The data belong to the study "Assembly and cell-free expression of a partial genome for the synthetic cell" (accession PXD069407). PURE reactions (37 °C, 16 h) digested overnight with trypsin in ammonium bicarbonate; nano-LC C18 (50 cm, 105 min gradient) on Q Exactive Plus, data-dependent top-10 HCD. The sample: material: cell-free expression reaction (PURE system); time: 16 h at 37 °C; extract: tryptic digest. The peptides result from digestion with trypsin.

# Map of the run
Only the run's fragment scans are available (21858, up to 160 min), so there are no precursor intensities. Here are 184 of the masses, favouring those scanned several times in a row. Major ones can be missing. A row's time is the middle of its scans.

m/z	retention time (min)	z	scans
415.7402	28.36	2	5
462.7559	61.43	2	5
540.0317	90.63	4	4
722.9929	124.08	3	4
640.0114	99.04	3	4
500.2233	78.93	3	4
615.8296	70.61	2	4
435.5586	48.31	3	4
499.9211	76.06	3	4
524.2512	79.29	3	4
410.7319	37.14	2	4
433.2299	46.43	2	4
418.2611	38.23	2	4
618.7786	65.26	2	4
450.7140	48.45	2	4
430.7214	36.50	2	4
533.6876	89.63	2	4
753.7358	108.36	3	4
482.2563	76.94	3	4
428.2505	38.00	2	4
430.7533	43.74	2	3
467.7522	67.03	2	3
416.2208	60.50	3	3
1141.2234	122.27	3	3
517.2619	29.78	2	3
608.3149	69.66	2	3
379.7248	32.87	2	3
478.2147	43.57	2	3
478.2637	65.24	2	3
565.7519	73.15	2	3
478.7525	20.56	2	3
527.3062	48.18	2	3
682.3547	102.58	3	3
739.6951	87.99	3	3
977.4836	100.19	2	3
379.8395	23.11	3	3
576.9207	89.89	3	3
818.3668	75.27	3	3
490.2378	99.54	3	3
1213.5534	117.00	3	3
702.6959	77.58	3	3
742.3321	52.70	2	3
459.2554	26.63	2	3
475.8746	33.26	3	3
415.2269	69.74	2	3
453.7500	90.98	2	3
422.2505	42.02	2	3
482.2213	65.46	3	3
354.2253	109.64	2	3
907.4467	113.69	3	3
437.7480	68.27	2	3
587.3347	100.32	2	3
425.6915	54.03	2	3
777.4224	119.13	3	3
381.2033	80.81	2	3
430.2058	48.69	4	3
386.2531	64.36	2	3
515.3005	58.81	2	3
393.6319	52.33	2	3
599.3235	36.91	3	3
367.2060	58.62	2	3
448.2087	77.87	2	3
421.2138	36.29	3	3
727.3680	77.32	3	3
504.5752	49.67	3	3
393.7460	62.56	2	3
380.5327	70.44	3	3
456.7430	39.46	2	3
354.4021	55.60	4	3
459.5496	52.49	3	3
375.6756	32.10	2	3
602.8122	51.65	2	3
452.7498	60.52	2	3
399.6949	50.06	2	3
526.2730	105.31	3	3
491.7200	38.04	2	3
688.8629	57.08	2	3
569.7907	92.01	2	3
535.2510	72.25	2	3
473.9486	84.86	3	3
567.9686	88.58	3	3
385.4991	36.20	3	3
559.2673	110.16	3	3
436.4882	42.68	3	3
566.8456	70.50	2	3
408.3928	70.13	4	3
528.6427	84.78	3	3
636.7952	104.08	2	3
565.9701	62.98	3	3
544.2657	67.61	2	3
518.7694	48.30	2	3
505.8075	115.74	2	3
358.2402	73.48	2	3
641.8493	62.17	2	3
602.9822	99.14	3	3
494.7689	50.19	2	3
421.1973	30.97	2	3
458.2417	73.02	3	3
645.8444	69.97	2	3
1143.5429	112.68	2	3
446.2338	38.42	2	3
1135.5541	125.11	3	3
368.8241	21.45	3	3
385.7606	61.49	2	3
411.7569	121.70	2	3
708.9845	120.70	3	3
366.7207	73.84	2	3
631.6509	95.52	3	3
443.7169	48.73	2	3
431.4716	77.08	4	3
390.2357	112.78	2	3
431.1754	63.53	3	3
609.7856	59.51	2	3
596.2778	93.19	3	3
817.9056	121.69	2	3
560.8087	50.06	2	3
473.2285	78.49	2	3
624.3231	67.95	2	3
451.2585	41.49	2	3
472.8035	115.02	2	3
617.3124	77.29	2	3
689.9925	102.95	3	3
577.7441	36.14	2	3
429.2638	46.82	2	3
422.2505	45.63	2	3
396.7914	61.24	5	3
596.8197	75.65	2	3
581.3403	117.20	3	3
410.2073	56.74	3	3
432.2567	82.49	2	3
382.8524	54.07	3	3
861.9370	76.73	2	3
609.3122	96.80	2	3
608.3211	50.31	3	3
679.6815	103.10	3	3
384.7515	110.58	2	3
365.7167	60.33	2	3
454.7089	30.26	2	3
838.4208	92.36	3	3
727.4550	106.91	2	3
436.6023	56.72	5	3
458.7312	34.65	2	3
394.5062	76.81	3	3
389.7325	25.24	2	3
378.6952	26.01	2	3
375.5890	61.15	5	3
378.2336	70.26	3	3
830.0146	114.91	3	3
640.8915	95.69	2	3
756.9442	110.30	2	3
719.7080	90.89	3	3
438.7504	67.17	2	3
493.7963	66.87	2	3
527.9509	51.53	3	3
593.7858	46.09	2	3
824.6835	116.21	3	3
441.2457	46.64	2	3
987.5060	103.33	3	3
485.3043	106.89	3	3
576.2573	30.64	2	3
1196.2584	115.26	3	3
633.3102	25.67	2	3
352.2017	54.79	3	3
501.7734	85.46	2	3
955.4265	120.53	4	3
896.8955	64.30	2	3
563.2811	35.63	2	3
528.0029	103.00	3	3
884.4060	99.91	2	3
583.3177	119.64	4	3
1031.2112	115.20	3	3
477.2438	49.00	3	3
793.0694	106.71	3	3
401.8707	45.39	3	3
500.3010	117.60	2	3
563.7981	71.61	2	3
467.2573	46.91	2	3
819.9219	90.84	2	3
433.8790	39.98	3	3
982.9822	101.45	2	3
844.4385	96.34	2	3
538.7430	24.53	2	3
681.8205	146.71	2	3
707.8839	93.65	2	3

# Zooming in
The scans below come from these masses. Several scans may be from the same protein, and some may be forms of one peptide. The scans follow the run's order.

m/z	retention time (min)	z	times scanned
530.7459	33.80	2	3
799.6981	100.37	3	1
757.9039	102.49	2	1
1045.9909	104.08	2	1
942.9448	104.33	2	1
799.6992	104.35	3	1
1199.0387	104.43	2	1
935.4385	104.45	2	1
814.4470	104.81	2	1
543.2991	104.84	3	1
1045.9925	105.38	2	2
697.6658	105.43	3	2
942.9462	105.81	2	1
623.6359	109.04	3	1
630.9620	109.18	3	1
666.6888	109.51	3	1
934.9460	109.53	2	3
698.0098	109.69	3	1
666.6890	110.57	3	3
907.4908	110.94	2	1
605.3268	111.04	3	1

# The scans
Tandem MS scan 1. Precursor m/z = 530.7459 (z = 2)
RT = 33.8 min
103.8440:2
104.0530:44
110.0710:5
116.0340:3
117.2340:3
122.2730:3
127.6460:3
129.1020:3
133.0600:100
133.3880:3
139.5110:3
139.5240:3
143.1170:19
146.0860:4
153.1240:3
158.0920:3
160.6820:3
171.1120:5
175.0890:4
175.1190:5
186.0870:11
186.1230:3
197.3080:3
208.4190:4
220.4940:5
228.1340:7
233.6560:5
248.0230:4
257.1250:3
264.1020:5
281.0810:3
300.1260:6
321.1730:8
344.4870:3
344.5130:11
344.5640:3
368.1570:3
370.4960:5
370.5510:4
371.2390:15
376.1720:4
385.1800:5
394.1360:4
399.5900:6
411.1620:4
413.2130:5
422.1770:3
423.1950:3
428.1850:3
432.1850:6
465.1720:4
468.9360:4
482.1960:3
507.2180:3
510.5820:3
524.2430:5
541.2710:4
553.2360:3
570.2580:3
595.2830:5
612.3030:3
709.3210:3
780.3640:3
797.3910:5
Peaks accounted for: 133.0600 [y1] | 264.1020 [y2] | 228.1340 [b2] | 413.2130 [b4] | 541.2710 [b6] | 612.3030 [b7] | 797.3910 [b9] | 116.0340 [y1-NH3] | 524.2430 [b6-NH3] | 595.2830 [b7-NH3] | 709.3210 [b8-NH3] | 780.3640 [b9-NH3] | 158.0920 [int(NA-CO)] | 186.0870 [int(NA)] | 257.1250 [int(AAN)] | 104.0530 [immonium M]
Interpretation: INNAGAANAMN [confident]

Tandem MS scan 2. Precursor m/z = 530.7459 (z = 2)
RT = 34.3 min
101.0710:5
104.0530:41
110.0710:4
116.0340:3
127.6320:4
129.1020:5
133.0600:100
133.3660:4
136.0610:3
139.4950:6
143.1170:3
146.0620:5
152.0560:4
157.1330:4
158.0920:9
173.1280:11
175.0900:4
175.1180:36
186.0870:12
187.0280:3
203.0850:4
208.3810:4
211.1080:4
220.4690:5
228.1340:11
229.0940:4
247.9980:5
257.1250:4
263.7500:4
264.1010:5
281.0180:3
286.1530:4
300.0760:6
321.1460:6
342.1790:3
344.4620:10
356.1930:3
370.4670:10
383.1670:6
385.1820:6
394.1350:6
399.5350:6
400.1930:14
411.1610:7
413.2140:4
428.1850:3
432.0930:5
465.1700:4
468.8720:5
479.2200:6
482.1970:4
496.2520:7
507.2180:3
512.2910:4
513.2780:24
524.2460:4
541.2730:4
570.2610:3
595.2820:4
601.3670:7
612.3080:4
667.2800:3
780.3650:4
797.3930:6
Same precursor as scan 1. Shared peaks include that scan's b2, b4, b6, b7, b9, y1 and y2.
Peaks accounted for: 133.0600 [y1] | 264.1010 [y2] | 228.1340 [b2] | 342.1790 [b3] | 413.2140 [b4] | 541.2730 [b6] | 612.3080 [b7] | 797.3930 [b9] | 116.0340 [y1-NH3] | 211.1080 [b2-NH3] | 524.2460 [b6-NH3] | 595.2820 [b7-NH3] | 780.3650 [b9-NH3] | 513.2780 [a6] | 257.1250 [int(AAN)] | 104.0530 [immonium M]
Interpretation: INNAGAANAMN [confident]

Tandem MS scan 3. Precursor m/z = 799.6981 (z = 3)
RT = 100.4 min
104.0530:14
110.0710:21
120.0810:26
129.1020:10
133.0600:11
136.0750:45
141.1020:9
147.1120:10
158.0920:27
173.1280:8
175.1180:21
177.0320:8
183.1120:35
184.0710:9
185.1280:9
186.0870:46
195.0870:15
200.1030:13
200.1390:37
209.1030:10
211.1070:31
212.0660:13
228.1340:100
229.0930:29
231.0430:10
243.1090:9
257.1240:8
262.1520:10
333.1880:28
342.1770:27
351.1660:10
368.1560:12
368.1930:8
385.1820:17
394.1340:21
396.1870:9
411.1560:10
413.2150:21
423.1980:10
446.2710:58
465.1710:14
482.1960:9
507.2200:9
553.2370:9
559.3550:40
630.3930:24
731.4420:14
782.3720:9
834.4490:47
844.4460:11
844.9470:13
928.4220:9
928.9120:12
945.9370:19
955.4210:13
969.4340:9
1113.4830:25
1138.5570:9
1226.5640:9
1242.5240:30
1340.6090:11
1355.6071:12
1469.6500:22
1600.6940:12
Against scan 1, this peptide measures about 1336.60 Da heavier. Recurring here: that scan's b2 and b4. Shifted by that mass: that scan's y1 to 1469.6500 (y11 here), y2 to 1600.6940 (y12 here).
Peaks accounted for: 175.1180 [y1] | 262.1520 [y2] | 333.1880 [y3] | 446.2710 [y4] | 559.3550 [y5] | 630.3930 [y6] | 731.4420 [y7] | 834.4490 [y8] | 1242.5240 [y9] | 1355.6071 [y10] | 1469.6500 [y11] | 1600.6940 [y12] | 928.9120 [y15^2] | 228.1340 [b2] | 342.1770 [b3] | 413.2150 [b4] | 928.4220 [b10] | 158.0920 [y1-NH3] | 955.4210 [y16-H2O^2] | 211.1070 [b2-NH3] | 396.1870 [b4-NH3] | 200.1390 [a2] | 185.1280 [int(AL)] | 186.0870 [int(NA)] | 200.1030 [int(AGA)] | 229.0930 [int(NN)] | 243.1090 [int(NAG)] | 257.1240 [int(AAN)] | 104.0530 [immonium M]
Interpretation: INNAGAANAMNLC(gsh)CTALLASR [fairly confident]

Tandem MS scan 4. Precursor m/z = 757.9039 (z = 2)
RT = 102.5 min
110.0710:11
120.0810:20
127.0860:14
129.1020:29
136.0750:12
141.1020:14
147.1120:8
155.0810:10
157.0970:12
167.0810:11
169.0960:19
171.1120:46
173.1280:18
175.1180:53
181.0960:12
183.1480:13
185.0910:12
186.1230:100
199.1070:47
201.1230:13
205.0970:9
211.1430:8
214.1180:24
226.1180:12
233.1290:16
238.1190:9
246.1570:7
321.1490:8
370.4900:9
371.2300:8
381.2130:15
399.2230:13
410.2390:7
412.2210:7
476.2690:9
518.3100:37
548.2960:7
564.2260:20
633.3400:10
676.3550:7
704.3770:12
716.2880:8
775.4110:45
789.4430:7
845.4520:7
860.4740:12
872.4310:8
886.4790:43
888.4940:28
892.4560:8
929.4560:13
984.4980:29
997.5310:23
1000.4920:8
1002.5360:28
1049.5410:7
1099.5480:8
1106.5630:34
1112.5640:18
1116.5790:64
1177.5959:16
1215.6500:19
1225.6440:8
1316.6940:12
Peaks accounted for: 175.1180 [y1] | 518.3100 [y4] | 633.3400 [y5] | 704.3770 [y6] | 775.4110 [y7] | 888.4940 [y8] | 1002.5360 [y9] | 1116.5790 [y10] | 1215.6500 [y11] | 1316.6940 [y12] | 199.1070 [b2] | 399.2230 [b4] | 1099.5480 [y10-NH3] | 181.0960 [b2-H2O] | 381.2130 [b4-H2O] | 171.1120 [a2] | 371.2300 [a4] | 412.2210 [int(PTVN)]
Interpretation: TPTVNNIAADLMVR [confident]

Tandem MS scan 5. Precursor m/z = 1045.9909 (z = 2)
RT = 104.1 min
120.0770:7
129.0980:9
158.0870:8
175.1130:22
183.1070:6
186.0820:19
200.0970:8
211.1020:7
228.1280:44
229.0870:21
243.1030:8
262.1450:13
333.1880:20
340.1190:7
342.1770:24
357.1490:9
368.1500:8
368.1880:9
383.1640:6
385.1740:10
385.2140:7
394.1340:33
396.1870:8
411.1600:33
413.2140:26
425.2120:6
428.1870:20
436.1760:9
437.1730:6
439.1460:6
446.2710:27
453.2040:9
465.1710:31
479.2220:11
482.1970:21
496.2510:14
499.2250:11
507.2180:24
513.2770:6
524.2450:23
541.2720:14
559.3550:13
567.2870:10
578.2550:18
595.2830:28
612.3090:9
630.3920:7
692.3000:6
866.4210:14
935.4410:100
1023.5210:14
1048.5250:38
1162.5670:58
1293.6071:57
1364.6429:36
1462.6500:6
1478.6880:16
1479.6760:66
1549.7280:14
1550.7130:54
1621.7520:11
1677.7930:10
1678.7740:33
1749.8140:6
Peaks accounted for: 333.1880 [y3] | 446.2710 [y4] | 559.3550 [y5] | 630.3920 [y6] | 1479.6760 [y14] | 1550.7130 [y15] | 1621.7520 [y16] | 1678.7740 [y17] | 1749.8140 [y18] | 342.1770 [b3] | 413.2140 [b4] | 541.2720 [b6] | 612.3090 [b7] | 1293.6071 [y12-H2O] | 1364.6429 [y13-H2O] | 1462.6500 [y14-NH3] | 396.1870 [b4-NH3] | 453.2040 [b5-NH3] | 524.2450 [b6-NH3] | 595.2830 [b7-NH3] | 692.3000 [b8-NH3] | 513.2770 [a6] | 357.1490 [int(NNAG)]
Interpretation: INNAGAAN(-nh3)AM(ox)NLCCTALLASR [doubtful]

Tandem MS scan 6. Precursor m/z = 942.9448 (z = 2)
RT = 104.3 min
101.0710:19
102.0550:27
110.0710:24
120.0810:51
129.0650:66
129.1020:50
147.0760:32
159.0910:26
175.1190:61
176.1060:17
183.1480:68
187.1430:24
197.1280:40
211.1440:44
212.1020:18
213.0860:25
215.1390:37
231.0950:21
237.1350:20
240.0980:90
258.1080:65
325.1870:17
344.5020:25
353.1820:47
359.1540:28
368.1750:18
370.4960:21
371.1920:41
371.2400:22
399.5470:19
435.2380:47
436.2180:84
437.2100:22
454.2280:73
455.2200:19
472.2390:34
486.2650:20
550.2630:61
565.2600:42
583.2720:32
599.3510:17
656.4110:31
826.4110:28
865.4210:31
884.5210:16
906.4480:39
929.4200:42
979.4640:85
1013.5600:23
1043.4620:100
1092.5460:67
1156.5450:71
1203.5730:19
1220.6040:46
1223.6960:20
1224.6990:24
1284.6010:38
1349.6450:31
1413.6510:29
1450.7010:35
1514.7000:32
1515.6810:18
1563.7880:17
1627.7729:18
Peaks accounted for: 175.1190 [y1] | 435.2380 [y3] | 550.2630 [y4] | 826.4110 [y6] | 929.4200 [y7] | 1043.4620 [y8] | 1156.5450 [y9] | 1284.6010 [y10] | 1413.6510 [y11] | 1514.7000 [y12] | 1627.7729 [y13] | 258.1080 [b2] | 371.1920 [b3] | 472.2390 [b4] | 371.2400 [y3-CH4SO] | 486.2650 [y4-CH4SO] | 599.3510 [y5-CH4SO] | 865.4210 [y7-CH4SO] | 979.4640 [y8-CH4SO] | 1092.5460 [y9-CH4SO] | 1220.6040 [y10-CH4SO] | 1349.6450 [y11-CH4SO] | 1450.7010 [y12-CH4SO] | 1563.7880 [y13-CH4SO] | 240.0980 [b2-H2O] | 353.1820 [b3-H2O] | 454.2280 [b4-H2O] | 583.2720 [b5-H2O] | 102.0550 [a1] | 187.1430 [int(LT-CO)] | 197.1280 [int(LT-H2O)] | 213.0860 [int(TE-H2O)] | 215.1390 [int(LT)] | 231.0950 [int(TE)] | 359.1540 [int(TEQ)] | 101.0710 [immonium Q]
Interpretation: EQLTEQLNCYLDLM(ox)R [confident]

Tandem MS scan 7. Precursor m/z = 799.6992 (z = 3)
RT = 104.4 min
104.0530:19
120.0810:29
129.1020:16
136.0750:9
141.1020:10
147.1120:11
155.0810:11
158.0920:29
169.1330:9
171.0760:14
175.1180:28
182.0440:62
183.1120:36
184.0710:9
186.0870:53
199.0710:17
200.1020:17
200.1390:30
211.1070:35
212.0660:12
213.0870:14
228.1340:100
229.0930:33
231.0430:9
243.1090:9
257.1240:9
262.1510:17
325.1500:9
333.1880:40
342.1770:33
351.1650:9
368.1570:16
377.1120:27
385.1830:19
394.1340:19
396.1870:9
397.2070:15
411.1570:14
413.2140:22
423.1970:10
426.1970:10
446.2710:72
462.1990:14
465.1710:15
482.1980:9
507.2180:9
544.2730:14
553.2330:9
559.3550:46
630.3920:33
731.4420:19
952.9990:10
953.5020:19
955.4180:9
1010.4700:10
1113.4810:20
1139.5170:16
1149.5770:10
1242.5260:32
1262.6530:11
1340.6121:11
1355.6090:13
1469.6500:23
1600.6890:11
The same precursor as scan 3, but 4 min later. A modification may sit on another residue here, which would move the fragments between the two sites. The peaks in common include that scan's y4, y5, y6, y7, y9, y10, y11 and y12.
Peaks accounted for: 175.1180 [y1] | 262.1510 [y2] | 333.1880 [y3] | 446.2710 [y4] | 559.3550 [y5] | 630.3920 [y6] | 731.4420 [y7] | 1139.5170 [y8] | 1242.5260 [y9] | 1355.6090 [y10] | 1469.6500 [y11] | 1600.6890 [y12] | 228.1340 [b2] | 342.1770 [b3] | 413.2140 [b4] | 158.0920 [y1-NH3] | 955.4180 [y16-H2O^2] | 211.1070 [b2-NH3] | 325.1500 [b3-NH3] | 396.1870 [b4-NH3] | 200.1390 [a2] | 186.0870 [int(NA)] | 200.1020 [int(AGA)] | 229.0930 [int(NN)] | 243.1090 [int(NAG)] | 257.1240 [int(AAN)] | 104.0530 [immonium M]
Interpretation: INNAGAANAMNLCC(gsh)TALLASR [fairly confident]

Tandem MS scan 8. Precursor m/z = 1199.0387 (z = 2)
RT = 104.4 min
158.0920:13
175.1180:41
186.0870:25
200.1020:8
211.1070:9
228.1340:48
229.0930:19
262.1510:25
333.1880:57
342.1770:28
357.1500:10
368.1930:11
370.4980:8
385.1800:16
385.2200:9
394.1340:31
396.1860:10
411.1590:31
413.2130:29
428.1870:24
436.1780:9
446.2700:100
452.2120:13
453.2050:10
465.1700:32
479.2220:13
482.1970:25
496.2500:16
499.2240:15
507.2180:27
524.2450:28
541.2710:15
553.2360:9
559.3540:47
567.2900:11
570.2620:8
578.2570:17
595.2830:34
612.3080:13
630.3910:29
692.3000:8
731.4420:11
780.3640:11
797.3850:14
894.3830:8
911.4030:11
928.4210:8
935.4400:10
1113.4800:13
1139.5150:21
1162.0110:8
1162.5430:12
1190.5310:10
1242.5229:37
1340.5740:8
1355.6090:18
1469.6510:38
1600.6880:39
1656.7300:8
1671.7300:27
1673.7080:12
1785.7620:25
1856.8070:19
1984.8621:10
Same neutral mass as scan 3, at another charge, but 4 min later. A modification may sit on another residue here, which would move the fragments between the two sites. The peaks in common include that scan's y4, y5, y6, y7, y9, y10, y11 and y12.
Peaks accounted for: 175.1180 [y1] | 262.1510 [y2] | 333.1880 [y3] | 446.2700 [y4] | 559.3540 [y5] | 630.3910 [y6] | 731.4420 [y7] | 1139.5150 [y8] | 1242.5229 [y9] | 1355.6090 [y10] | 1469.6510 [y11] | 1600.6880 [y12] | 1671.7300 [y13] | 1785.7620 [y14] | 1856.8070 [y15] | 1984.8621 [y17] | 228.1340 [b2] | 342.1770 [b3] | 413.2130 [b4] | 541.2710 [b6] | 612.3080 [b7] | 797.3850 [b9] | 928.4210 [b10] | 158.0920 [y1-NH3] | 211.1070 [b2-NH3] | 396.1860 [b4-NH3] | 453.2050 [b5-NH3] | 524.2450 [b6-NH3] | 595.2830 [b7-NH3] | 780.3640 [b9-NH3] | 911.4030 [b10-NH3] | 385.2200 [a4] | 1190.5310 [precursor-NH3^2] | 186.0870 [int(NA)] | 200.1020 [int(AGA)] | 229.0930 [int(NN)] | 357.1500 [int(NNAG)]
Interpretation: INNAGAANAMNLCC(gsh)TALLASR [fairly confident]

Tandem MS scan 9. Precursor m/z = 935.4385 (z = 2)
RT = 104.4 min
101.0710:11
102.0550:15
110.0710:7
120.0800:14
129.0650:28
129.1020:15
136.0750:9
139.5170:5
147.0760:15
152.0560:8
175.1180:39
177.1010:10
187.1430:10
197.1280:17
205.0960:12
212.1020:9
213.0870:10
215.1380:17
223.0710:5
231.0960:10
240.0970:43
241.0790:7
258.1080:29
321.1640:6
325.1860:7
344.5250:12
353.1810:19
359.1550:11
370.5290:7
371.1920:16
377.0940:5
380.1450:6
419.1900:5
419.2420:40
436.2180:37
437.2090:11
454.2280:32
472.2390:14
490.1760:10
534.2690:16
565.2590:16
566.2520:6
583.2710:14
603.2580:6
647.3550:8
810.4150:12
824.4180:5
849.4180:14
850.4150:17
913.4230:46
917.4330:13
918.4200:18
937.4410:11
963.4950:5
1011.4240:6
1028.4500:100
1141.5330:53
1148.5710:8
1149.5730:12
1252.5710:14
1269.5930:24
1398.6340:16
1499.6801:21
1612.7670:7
Compared with scan 6, this peptide measures about 15.01 Da lighter. The peaks in common include scan 6's b2, b3, b4 and y1. Moved by the same mass: scan 6's y8 to 1028.4500, y9 to 1141.5330, y10 to 1269.5930, y11 to 1398.6340, y12 to 1499.6801.
Peaks accounted for: 175.1180 [y1] | 419.2420 [y3] | 534.2690 [y4] | 647.3550 [y5] | 810.4150 [y6] | 913.4230 [y7] | 1028.4500 [y8] | 1141.5330 [y9] | 1269.5930 [y10] | 1398.6340 [y11] | 1499.6801 [y12] | 1612.7670 [y13] | 258.1080 [b2] | 371.1920 [b3] | 472.2390 [b4] | 1011.4240 [y8-NH3] | 1252.5710 [y10-NH3] | 240.0970 [b2-H2O] | 241.0790 [b2-NH3] | 353.1810 [b3-H2O] | 454.2280 [b4-H2O] | 583.2710 [b5-H2O] | 824.4180 [b7-H2O] | 102.0550 [a1] | 187.1430 [int(LT-CO)] | 197.1280 [int(LT-H2O)] | 213.0870 [int(TE-H2O)] | 215.1380 [int(LT)] | 231.0960 [int(TE)] | 359.1550 [int(TEQ)] | 101.0710 [immonium Q] | 136.0750 [immonium Y]
Interpretation: EQLTEQLN(deam)CYLDLMR [confident]

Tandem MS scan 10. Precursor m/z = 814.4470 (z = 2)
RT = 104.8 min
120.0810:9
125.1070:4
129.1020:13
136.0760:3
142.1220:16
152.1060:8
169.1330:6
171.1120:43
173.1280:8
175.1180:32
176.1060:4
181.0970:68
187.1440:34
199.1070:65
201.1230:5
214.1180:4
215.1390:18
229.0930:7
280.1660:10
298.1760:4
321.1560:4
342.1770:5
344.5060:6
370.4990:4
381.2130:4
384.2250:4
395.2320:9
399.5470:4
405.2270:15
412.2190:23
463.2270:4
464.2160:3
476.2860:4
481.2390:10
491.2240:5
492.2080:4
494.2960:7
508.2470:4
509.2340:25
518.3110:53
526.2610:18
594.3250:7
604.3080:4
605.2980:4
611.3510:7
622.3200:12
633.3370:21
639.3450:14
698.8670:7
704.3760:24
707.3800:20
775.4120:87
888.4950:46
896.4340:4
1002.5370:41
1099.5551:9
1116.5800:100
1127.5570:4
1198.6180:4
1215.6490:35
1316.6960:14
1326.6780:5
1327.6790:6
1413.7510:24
Against scan 4, the neutral mass is about 113.09 Da heavier. The peaks in common include that scan's y5, y6, y7, y8, y9, y10, y11 and y12.
Peaks accounted for: 175.1180 [y1] | 405.2270 [y3] | 518.3110 [y4] | 633.3370 [y5] | 704.3760 [y6] | 775.4120 [y7] | 888.4950 [y8] | 1002.5370 [y9] | 1116.5800 [y10] | 1215.6490 [y11] | 1316.6960 [y12] | 1413.7510 [y13] | 707.3800 [y13^2] | 215.1390 [b2] | 1099.5551 [y10-NH3] | 1198.6180 [y11-NH3] | 698.8670 [y13-NH3^2] | 395.2320 [b4-H2O] | 494.2960 [b5-H2O] | 187.1440 [a2] | 171.1120 [int(TP-CO)] | 173.1280 [int(TV-CO)] | 181.0970 [int(TP-H2O)] | 199.1070 [int(TP)] | 201.1230 [int(TV)] | 214.1180 [int(VN)] | 229.0930 [int(NN)] | 280.1660 [int(PTV-H2O)] | 298.1760 [int(PTV)] | 342.1770 [int(NNI)] | 412.2190 [int(PTVN)] | 526.2610 [int(PTVNN)] | 639.3450 [int(PTVNNI)]
Interpretation: LTPTVNNIAADLMVR [confident]

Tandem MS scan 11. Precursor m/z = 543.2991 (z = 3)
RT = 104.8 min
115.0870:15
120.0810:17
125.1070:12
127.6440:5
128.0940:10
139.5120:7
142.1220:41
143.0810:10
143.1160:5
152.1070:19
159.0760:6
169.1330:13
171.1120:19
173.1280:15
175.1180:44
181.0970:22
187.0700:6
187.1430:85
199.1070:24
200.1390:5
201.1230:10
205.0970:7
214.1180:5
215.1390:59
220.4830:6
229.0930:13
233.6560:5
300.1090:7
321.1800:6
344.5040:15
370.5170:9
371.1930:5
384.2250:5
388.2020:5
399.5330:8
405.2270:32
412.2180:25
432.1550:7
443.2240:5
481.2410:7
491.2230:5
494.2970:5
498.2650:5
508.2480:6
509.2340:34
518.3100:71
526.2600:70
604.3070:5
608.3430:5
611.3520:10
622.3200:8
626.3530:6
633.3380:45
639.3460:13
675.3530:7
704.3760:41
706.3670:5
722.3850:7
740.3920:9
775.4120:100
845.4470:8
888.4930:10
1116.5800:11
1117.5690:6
The same neutral mass as scan 10, in a different charge state and at about the same time. The peaks in common include scan 10's y1, y3, y4, y5, y6, y7, y8 and y10.
Peaks accounted for: 175.1180 [y1] | 405.2270 [y3] | 518.3100 [y4] | 633.3380 [y5] | 704.3760 [y6] | 775.4120 [y7] | 888.4930 [y8] | 1116.5800 [y10] | 215.1390 [b2] | 626.3530 [b6] | 740.3920 [b7] | 388.2020 [y3-NH3] | 494.2970 [b5-H2O] | 608.3430 [b6-H2O] | 722.3850 [b7-H2O] | 187.1430 [a2] | 115.0870 [int(AA-CO)] | 143.0810 [int(AA)] | 159.0760 [int(AD-CO)] | 171.1120 [int(TP-CO)] | 173.1280 [int(TV-CO)] | 181.0970 [int(TP-H2O)] | 187.0700 [int(AD)] | 199.1070 [int(TP)] | 201.1230 [int(TV)] | 214.1180 [int(VN)] | 229.0930 [int(NN)] | 371.1930 [int(IAAD)] | 412.2180 [int(PTVN)] | 526.2600 [int(PTVNN)] | 639.3460 [int(PTVNNI)]
Interpretation: LTPTVNNIAADLMVR [confident]

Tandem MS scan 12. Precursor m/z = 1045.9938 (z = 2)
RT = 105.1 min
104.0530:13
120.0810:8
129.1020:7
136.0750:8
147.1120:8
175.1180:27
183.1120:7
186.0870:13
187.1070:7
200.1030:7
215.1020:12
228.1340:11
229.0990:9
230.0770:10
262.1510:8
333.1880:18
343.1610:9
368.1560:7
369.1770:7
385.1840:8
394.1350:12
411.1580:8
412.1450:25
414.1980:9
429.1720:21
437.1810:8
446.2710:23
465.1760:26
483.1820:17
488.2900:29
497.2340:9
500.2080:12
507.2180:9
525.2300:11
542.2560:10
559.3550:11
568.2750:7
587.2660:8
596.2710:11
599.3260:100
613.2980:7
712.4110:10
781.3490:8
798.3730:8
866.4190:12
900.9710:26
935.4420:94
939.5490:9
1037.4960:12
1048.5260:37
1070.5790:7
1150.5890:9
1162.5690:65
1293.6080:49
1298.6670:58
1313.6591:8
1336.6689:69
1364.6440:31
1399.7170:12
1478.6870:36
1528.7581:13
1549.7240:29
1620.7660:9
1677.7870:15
Peaks accounted for: 175.1180 [y1] | 262.1510 [y2] | 333.1880 [y3] | 446.2710 [y4] | 559.3550 [y5] | 228.1340 [b2] | 1293.6080 [y12-H2O] | 1364.6440 [y13-H2O] | 1478.6870 [y14-H2O] | 1549.7240 [y15-H2O] | 1620.7660 [y16-H2O] | 1677.7870 [y17-H2O] | 507.2180 [b6-NH3] | 200.1030 [int(AGA)] | 104.0530 [immonium M]
Interpretation: INN(-nh3)AGAANAM(ox)NLCCTALLASR [doubtful]

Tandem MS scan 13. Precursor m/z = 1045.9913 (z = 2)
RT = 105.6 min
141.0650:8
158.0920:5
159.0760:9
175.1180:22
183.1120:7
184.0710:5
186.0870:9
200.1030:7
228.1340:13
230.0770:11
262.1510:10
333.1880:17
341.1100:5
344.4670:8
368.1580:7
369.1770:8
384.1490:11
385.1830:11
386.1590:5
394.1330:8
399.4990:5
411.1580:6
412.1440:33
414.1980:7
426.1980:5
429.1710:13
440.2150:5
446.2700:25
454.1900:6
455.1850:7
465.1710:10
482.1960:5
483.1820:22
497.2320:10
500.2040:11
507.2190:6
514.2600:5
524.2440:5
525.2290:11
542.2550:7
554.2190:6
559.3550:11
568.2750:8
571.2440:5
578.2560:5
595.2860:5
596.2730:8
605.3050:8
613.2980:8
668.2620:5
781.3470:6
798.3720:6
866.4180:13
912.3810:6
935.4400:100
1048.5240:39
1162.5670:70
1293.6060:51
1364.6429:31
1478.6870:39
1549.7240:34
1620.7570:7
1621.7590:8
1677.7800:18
Peaks accounted for: 175.1180 [y1] | 262.1510 [y2] | 333.1880 [y3] | 446.2700 [y4] | 559.3550 [y5] | 228.1340 [b2] | 524.2440 [b6] | 595.2860 [b7] | 158.0920 [y1-NH3] | 1293.6060 [y12-H2O] | 1364.6429 [y13-H2O] | 1478.6870 [y14-H2O] | 1549.7240 [y15-H2O] | 1620.7570 [y16-H2O] | 1621.7590 [y16-NH3] | 1677.7800 [y17-H2O] | 507.2190 [b6-NH3] | 578.2560 [b7-NH3] | 200.1030 [int(AGA)]
Interpretation: INN(-nh3)AGAANAM(ox)NLCCTALLASR [doubtful]

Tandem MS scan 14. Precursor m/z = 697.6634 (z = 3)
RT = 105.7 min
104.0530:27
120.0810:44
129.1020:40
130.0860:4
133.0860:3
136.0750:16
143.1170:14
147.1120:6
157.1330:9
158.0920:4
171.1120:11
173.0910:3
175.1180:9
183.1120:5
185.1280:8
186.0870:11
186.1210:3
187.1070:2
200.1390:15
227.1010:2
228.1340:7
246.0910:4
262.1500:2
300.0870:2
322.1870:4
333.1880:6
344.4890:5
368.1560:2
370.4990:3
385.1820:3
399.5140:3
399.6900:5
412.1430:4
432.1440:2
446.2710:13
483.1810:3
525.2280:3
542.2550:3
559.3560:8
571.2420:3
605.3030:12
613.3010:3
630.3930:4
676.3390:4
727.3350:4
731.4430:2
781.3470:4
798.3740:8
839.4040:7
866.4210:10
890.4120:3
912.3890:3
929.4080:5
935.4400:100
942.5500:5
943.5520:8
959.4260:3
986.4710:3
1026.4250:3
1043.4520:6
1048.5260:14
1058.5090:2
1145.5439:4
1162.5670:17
Peaks accounted for: 175.1180 [y1] | 262.1500 [y2] | 333.1880 [y3] | 446.2710 [y4] | 559.3560 [y5] | 630.3930 [y6] | 731.4430 [y7] | 228.1340 [b2] | 158.0920 [y1-NH3] | 839.4040 [y17-H2O^2] | 200.1390 [a2] | 104.0530 [immonium M]
Interpretation: INN(-nh3)AGAANAM(ox)NLCCTALLASR [doubtful]; or INNAGAAN(-nh3)AM(ox)NLCCTALLASR [doubtful]; or INNAGAANAM(ox)N(-nh3)LCCTALLASR [doubtful]

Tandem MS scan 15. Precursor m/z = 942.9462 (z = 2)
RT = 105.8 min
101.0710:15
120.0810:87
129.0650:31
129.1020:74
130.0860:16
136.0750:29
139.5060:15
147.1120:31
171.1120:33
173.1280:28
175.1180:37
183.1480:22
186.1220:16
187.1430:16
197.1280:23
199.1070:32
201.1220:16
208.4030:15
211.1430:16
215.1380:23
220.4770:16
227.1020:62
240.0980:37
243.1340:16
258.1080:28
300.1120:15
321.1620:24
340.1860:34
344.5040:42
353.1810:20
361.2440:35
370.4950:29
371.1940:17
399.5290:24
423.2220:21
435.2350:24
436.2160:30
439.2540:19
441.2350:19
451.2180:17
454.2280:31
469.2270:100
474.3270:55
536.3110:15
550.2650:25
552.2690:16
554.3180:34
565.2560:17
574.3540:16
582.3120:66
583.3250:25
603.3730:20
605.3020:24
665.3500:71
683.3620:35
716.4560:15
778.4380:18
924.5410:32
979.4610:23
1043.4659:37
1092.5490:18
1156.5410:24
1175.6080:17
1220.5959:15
The same precursor as scan 6. Shared peaks include scan 6's b2, b3, y1, y3, y4, y8 and y9.
Peaks accounted for: 175.1180 [y1] | 435.2350 [y3] | 550.2650 [y4] | 1043.4659 [y8] | 1156.5410 [y9] | 258.1080 [b2] | 371.1940 [b3] | 979.4610 [y8-CH4SO] | 1092.5490 [y9-CH4SO] | 240.0980 [b2-H2O] | 353.1810 [b3-H2O] | 454.2280 [b4-H2O] | 101.0710 [immonium Q] | 136.0750 [immonium Y]
Interpretation: EQLTEQLNCYLDLM(ox)R [confident]

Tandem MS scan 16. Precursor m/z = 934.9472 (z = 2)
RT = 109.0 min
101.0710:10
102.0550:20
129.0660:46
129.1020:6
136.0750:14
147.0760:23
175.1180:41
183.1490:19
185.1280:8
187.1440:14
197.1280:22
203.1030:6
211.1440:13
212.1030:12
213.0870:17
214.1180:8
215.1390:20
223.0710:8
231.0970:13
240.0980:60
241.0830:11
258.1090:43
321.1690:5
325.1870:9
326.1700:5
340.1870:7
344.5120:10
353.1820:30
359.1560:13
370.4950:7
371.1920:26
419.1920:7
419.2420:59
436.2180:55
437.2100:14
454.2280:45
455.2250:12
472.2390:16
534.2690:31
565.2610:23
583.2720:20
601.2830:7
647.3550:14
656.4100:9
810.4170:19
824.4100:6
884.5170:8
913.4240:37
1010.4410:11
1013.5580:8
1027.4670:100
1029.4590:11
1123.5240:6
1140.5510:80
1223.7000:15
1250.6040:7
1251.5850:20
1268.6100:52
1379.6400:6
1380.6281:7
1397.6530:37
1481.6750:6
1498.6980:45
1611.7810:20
Relative to scan 9, the neutral mass is about 0.98 Da lighter. Recurring here: scan 9's b3, b4, y1, y3, y4, y5, y6 and y7. Shifted by that mass: that scan's y8 to 1027.4670, y9 to 1140.5510, y10 to 1268.6100, y11 to 1397.6530, y12 to 1498.6980.
Peaks accounted for: 175.1180 [y1] | 419.2420 [y3] | 534.2690 [y4] | 647.3550 [y5] | 810.4170 [y6] | 913.4240 [y7] | 1027.4670 [y8] | 1140.5510 [y9] | 1268.6100 [y10] | 1397.6530 [y11] | 1498.6980 [y12] | 1611.7810 [y13] | 258.1090 [b2] | 371.1920 [b3] | 472.2390 [b4] | 601.2830 [b5] | 1010.4410 [y8-NH3] | 1123.5240 [y9-NH3] | 1250.6040 [y10-H2O] | 1251.5850 [y10-NH3] | 1379.6400 [y11-H2O] | 1380.6281 [y11-NH3] | 1481.6750 [y12-NH3] | 240.0980 [b2-H2O] | 241.0830 [b2-NH3] | 353.1820 [b3-H2O] | 454.2280 [b4-H2O] | 583.2720 [b5-H2O] | 824.4100 [b7-H2O] | 102.0550 [a1] | 187.1440 [int(LT-CO)] | 197.1280 [int(LT-H2O)] | 203.1030 [int(TE-CO)] | 213.0870 [int(TE-H2O)] | 215.1390 [int(LT)] | 231.0970 [int(TE)] | 359.1560 [int(TEQ)] | 101.0710 [immonium Q] | 136.0750 [immonium Y]
Interpretation: EQLTEQLNCYLDLMR [confident]

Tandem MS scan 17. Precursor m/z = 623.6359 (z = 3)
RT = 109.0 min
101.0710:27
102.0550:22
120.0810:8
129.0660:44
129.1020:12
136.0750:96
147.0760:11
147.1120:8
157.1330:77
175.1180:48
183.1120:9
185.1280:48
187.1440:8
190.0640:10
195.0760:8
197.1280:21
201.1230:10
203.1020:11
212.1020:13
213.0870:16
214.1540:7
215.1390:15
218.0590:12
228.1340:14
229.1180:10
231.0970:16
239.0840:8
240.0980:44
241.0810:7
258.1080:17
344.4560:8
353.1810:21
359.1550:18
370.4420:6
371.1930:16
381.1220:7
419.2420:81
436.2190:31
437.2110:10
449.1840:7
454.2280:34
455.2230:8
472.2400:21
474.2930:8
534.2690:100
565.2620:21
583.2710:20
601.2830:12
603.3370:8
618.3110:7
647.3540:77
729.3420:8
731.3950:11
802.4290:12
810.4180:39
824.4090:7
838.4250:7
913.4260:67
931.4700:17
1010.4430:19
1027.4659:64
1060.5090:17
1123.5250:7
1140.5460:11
The same neutral mass as scan 16, at another charge and at about the same time. Shared peaks include that scan's y1, y3, y4, y5, y6, y7, y8 and y9.
Peaks accounted for: 175.1180 [y1] | 419.2420 [y3] | 534.2690 [y4] | 647.3540 [y5] | 810.4180 [y6] | 913.4260 [y7] | 1027.4659 [y8] | 1140.5460 [y9] | 258.1080 [b2] | 371.1930 [b3] | 472.2400 [b4] | 601.2830 [b5] | 729.3420 [b6] | 1010.4430 [y8-NH3] | 1123.5250 [y9-NH3] | 240.0980 [b2-H2O] | 241.0810 [b2-NH3] | 353.1810 [b3-H2O] | 454.2280 [b4-H2O] | 583.2710 [b5-H2O] | 824.4090 [b7-H2O] | 102.0550 [a1] | 187.1440 [int(LT-CO)] | 190.0640 [int(NC-CO)] | 197.1280 [int(LT-H2O)] | 201.1230 [int(LD-CO)] | 203.1020 [int(TE-CO)] | 213.0870 [int(TE-H2O)] | 215.1390 [int(LT)] | 218.0590 [int(NC)] | 228.1340 [int(LN)] | 229.1180 [int(LD)] | 231.0970 [int(TE)] | 359.1550 [int(TEQ)] | 381.1220 [int(NCY)] | 101.0710 [immonium Q] | 136.0750 [immonium Y]
Interpretation: EQLTEQLNCYLDLMR [confident]
Another precursor seems to contribute: ALEEAGAEVEVK [z=2] - 147.1120 [y1] | 185.1280 [b2] | 474.2930 [y4] | 603.3370 [y5] | 731.3950 [y7] | 802.4290 [y8] | 931.4700 [y9] | 1060.5090 [y10]

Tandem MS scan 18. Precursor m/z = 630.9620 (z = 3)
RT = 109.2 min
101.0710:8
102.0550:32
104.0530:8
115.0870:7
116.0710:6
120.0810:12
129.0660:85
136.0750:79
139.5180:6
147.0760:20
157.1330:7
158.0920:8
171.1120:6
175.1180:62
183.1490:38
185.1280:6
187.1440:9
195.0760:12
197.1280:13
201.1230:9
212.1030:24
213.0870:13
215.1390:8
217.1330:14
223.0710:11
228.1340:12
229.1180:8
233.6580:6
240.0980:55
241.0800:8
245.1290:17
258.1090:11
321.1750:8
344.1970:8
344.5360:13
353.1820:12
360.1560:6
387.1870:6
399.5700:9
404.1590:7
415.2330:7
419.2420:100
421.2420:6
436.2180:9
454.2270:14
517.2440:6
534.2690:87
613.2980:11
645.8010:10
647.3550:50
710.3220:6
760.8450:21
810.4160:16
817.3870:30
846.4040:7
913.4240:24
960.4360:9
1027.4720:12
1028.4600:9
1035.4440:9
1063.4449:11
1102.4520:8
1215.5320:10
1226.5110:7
Compared with scan 17, this peptide measures about 21.98 Da heavier. Recurring here: scan 17's b2, y1, y3, y4, y5, y6, y7 and y8.
Peaks accounted for: 175.1180 [y1] | 419.2420 [y3] | 534.2690 [y4] | 647.3550 [y5] | 810.4160 [y6] | 913.4240 [y7] | 1027.4720 [y8] | 710.3220 [y11^2] | 760.8450 [y12^2] | 817.3870 [y13^2] | 258.1090 [b2] | 158.0920 [y1-NH3] | 517.2440 [y4-NH3] | 240.0980 [b2-H2O] | 241.0800 [b2-NH3] | 353.1820 [b3-H2O] | 454.2270 [b4-H2O] | 846.4040 [b7-H2O] | 960.4360 [b8-H2O] | 1063.4449 [b9-H2O] | 1226.5110 [b10-H2O] | 102.0550 [a1] | 187.1440 [int(LT-CO)] | 197.1280 [int(LT-H2O)] | 201.1230 [int(LD-CO)] | 215.1390 [int(LT)] | 228.1340 [int(LN)] | 229.1180 [int(LD)] | 360.1560 [int(DLM)] | 101.0710 [immonium Q] | 104.0530 [immonium M] | 136.0750 [immonium Y]
Interpretation: EQLTEQLNCYLDLMR plus a sodium ion in place of a proton (+21.982 Da), site not determined [fairly confident]

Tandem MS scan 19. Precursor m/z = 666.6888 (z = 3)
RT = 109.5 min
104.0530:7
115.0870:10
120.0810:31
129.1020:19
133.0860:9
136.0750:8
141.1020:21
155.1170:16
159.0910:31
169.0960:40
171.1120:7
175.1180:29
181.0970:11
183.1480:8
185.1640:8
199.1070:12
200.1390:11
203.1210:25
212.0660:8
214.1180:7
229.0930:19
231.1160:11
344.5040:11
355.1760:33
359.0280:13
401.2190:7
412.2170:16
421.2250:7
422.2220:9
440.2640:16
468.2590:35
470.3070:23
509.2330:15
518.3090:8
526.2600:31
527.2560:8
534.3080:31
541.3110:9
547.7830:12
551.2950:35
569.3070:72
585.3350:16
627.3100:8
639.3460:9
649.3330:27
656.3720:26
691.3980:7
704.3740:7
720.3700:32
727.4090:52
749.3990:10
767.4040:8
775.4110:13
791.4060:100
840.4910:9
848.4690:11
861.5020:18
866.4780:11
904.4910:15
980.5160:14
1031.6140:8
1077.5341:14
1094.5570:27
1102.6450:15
Peaks accounted for: 175.1180 [y1] | 421.2250 [y3] | 534.3080 [y4] | 649.3330 [y5] | 720.3700 [y6] | 791.4060 [y7] | 904.4910 [y8] | 169.0960 [b2] | 355.1760 [b3] | 468.2590 [b4] | 569.3070 [b5] | 767.4040 [b7] | 866.4780 [b8] | 980.5160 [b9] | 1094.5570 [b10] | 470.3070 [y4-CH4SO] | 585.3350 [y5-CH4SO] | 656.3720 [y6-CH4SO] | 727.4090 [y7-CH4SO] | 840.4910 [y8-CH4SO] | 551.2950 [b5-H2O] | 749.3990 [b7-H2O] | 848.4690 [b8-H2O] | 1077.5341 [b10-NH3] | 141.1020 [a2] | 440.2640 [a4] | 541.3110 [a5] | 171.1120 [int(TP-CO)] | 181.0970 [int(TP-H2O)] | 199.1070 [int(TP)] | 214.1180 [int(VN)] | 229.0930 [int(NN)] | 401.2190 [int(WLT)] | 412.2170 [int(PTVN)] | 526.2600 [int(PTVNN)] | 639.3460 [int(PTVNNI)] | 104.0530 [immonium M] | 159.0910 [immonium W]
Interpretation: PAWLTPTVNNIAADLM(ox)VR [confident]

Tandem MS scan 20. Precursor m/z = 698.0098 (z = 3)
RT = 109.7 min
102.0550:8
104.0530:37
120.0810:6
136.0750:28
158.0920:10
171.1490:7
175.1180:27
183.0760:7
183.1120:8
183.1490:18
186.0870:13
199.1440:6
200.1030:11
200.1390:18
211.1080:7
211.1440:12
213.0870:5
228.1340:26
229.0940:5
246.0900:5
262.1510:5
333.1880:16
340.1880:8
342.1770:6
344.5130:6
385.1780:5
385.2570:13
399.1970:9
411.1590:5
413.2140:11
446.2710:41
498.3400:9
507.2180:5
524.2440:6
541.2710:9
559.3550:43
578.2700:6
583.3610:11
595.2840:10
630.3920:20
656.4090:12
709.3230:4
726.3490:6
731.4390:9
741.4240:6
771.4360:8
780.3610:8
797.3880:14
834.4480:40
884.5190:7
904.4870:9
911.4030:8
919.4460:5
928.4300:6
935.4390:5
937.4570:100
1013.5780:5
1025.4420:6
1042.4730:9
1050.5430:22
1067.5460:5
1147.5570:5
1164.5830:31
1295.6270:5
Against scan 8, the neutral mass is about 305.06 Da lighter. Shared peaks include scan 8's b10, y1, y2, y3, y4, y5, y6 and y7. Shifted by that mass: that scan's y8 to 834.4480, y9 to 937.4570, y10 to 1050.5430, y11 to 1164.5830, y12 to 1295.6270.
Peaks accounted for: 175.1180 [y1] | 262.1510 [y2] | 333.1880 [y3] | 446.2710 [y4] | 559.3550 [y5] | 630.3920 [y6] | 731.4390 [y7] | 834.4480 [y8] | 937.4570 [y9] | 1050.5430 [y10] | 1164.5830 [y11] | 1295.6270 [y12] | 228.1340 [b2] | 342.1770 [b3] | 413.2140 [b4] | 541.2710 [b6] | 726.3490 [b8] | 797.3880 [b9] | 928.4300 [b10] | 1042.4730 [b11] | 158.0920 [y1-NH3] | 919.4460 [y9-H2O] | 1147.5570 [y11-NH3] | 211.1080 [b2-NH3] | 524.2440 [b6-NH3] | 595.2840 [b7-NH3] | 709.3230 [b8-NH3] | 780.3610 [b9-NH3] | 911.4030 [b10-NH3] | 1025.4420 [b11-NH3] | 200.1390 [a2] | 186.0870 [int(NA)] | 200.1030 [int(AGA)] | 229.0940 [int(NN)] | 246.0900 [int(MN)] | 104.0530 [immonium M]
Interpretation: INNAGAANAMNLCCTALLASR [confident]

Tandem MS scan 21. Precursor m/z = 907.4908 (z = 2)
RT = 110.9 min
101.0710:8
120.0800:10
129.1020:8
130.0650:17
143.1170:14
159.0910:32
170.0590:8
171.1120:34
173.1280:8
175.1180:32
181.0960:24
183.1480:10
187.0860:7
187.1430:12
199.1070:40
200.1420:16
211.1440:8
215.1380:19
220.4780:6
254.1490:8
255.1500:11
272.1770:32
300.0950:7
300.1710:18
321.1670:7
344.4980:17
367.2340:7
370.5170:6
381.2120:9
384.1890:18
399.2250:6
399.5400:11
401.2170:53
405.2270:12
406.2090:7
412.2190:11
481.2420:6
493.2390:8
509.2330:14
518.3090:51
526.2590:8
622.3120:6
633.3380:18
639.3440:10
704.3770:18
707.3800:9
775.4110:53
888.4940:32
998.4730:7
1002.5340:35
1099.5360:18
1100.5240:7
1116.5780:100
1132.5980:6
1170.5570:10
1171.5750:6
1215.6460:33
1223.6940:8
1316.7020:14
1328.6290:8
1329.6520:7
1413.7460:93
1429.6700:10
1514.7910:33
Relative to scan 10, the neutral mass is about 186.09 Da heavier. Shared peaks include that scan's y7, y8, y9, y10, y11, y12, y13 and y13^2. Moved by the same mass: that scan's b2 to 401.2170 (b3 here).
Peaks accounted for: 175.1180 [y1] | 405.2270 [y3] | 518.3090 [y4] | 633.3380 [y5] | 704.3770 [y6] | 775.4110 [y7] | 888.4940 [y8] | 1002.5340 [y9] | 1116.5780 [y10] | 1215.6460 [y11] | 1316.7020 [y12] | 1413.7460 [y13] | 707.3800 [y13^2] | 1514.7910 [y14] | 300.1710 [b2] | 401.2170 [b3] | 272.1770 [a2] | 171.1120 [int(TP-CO)] | 181.0960 [int(TP-H2O)] | 187.1430 [int(LT-CO)] | 199.1070 [int(TP)] | 215.1380 [int(LT)] | 399.2250 [int(TPTV)] | 412.2190 [int(PTVN)] | 526.2590 [int(PTVNN)] | 639.3440 [int(PTVNNI)] | 159.0910 [immonium W]
Interpretation: WLTPTVNNIAADLMVR [fairly confident]

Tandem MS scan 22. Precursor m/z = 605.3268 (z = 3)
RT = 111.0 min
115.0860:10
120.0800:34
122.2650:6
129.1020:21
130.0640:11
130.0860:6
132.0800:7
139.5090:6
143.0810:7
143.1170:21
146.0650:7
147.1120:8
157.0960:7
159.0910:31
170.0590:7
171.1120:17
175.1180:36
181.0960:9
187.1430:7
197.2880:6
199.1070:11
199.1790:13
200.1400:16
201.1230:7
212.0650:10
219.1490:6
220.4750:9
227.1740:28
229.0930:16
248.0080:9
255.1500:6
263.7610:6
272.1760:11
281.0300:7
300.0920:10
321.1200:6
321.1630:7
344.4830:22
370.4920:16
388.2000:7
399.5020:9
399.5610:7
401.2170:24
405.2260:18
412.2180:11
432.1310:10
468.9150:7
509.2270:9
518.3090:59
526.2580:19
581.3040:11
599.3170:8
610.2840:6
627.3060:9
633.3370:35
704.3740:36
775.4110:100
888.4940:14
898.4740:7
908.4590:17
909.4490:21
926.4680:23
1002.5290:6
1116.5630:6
Same neutral mass as scan 21, at another charge and at about the same time. Recurring here: that scan's y1, y3, y4, y5, y6, y7, y8 and y9.
Peaks accounted for: 175.1180 [y1] | 405.2260 [y3] | 518.3090 [y4] | 633.3370 [y5] | 704.3740 [y6] | 775.4110 [y7] | 888.4940 [y8] | 1002.5290 [y9] | 401.2170 [b3] | 599.3170 [b5] | 926.4680 [b8] | 388.2000 [y3-NH3] | 581.3040 [b5-H2O] | 908.4590 [b8-H2O] | 909.4490 [b8-NH3] | 272.1760 [a2] | 898.4740 [a8] | 115.0860 [int(AA-CO)] | 143.0810 [int(AA)] | 171.1120 [int(TP-CO)] | 181.0960 [int(TP-H2O)] | 199.1070 [int(TP)] | 201.1230 [int(TV)] | 229.0930 [int(NN)] | 412.2180 [int(PTVN)] | 526.2580 [int(PTVNN)] | 159.0910 [immonium W]
Interpretation: WLTPTVNNIAADLMVR [confident]

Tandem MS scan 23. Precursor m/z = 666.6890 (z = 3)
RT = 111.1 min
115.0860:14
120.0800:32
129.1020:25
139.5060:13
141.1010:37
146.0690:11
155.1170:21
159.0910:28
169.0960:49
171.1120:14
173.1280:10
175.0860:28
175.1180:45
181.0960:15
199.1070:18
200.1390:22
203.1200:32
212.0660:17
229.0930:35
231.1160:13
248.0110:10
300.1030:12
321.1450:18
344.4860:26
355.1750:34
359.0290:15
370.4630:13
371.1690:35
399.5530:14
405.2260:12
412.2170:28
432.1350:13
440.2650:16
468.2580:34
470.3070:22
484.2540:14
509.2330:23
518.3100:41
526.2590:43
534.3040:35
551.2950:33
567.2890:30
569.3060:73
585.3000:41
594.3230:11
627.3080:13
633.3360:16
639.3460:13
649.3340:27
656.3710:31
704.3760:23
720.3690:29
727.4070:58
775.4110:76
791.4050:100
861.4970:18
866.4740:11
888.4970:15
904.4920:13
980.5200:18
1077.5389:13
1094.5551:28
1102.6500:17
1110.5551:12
Same precursor as scan 19, but 2 min later. Shared peaks include that scan's b9, b10, y1, y4, y5, y6, y7 and y8.
Peaks accounted for: 175.1180 [y1] | 534.3040 [y4] | 649.3340 [y5] | 720.3690 [y6] | 791.4050 [y7] | 904.4920 [y8] | 169.0960 [b2] | 355.1750 [b3] | 468.2580 [b4] | 569.3060 [b5] | 866.4740 [b8] | 980.5200 [b9] | 1094.5551 [b10] | 470.3070 [y4-CH4SO] | 656.3710 [y6-CH4SO] | 727.4070 [y7-CH4SO] | 551.2950 [b5-H2O] | 1077.5389 [b10-NH3] | 141.1010 [a2] | 440.2650 [a4] | 412.2170 [int(PTVN)] | 526.2590 [int(PTVNN)] | 639.3460 [int(PTVNNI)] | 159.0910 [immonium W]
Interpretation: PAWLTPTVNNIAADLM(ox)VR [fairly confident]; or PAW(ox)LTPTVNNIAADLMVR [doubtful]

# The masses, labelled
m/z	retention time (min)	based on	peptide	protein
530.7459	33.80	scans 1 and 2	INNAGAANAMN	plsB
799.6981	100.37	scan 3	INNAGAANAMNLC(gsh)CTALLASR	plsB
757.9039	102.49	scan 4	TPTVNNIAADLMVR	plsB
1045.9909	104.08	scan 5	INNAGAAN(-nh3)AM(ox)NLCCTALLASR (only a guess)	plsB, if the peptide is right
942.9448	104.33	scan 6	EQLTEQLNCYLDLM(ox)R	plsB
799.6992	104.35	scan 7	INNAGAANAMNLCC(gsh)TALLASR	plsB
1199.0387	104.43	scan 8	INNAGAANAMNLCC(gsh)TALLASR	plsB
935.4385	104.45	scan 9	EQLTEQLN(deam)CYLDLMR	plsB
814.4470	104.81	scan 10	LTPTVNNIAADLMVR	plsB
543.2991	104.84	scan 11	LTPTVNNIAADLMVR	plsB
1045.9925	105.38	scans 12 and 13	INN(-nh3)AGAANAM(ox)NLCCTALLASR (only a guess)	plsB, if the peptide is right
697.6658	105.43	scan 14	INN(-nh3)AGAANAM(ox)NLCCTALLASR (only a guess)	plsB, if the peptide is right
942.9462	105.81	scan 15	EQLTEQLNCYLDLM(ox)R	plsB
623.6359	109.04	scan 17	EQLTEQLNCYLDLMR	plsB
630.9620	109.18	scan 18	EQLTEQLNCYLDLMR and a sodium ion in place of a proton (+21.982 Da), position not fixed by the fragments	plsB
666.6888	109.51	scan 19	PAWLTPTVNNIAADLM(ox)VR	plsB
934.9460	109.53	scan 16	EQLTEQLNCYLDLMR	plsB
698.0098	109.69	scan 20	INNAGAANAMNLCCTALLASR	plsB
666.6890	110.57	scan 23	PAWLTPTVNNIAADLM(ox)VR (site uncertain)	plsB
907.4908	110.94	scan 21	WLTPTVNNIAADLMVR	plsB
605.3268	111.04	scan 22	WLTPTVNNIAADLMVR	plsB

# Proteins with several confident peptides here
- Scans 1, 2, 3, 4, 6, 7, 8, 9, 10, 11, 15, 16, 17, 18, 19, 20, 21, 22 and 23: 7 peptides of Glycerol-3-phosphate acyltransferase (plsB, P0A7A7, Escherichia coli). These scans cover residues 498-536 and 543-557 of its 807 residues. Scans 5, 12, 13 and 14 may belong here too.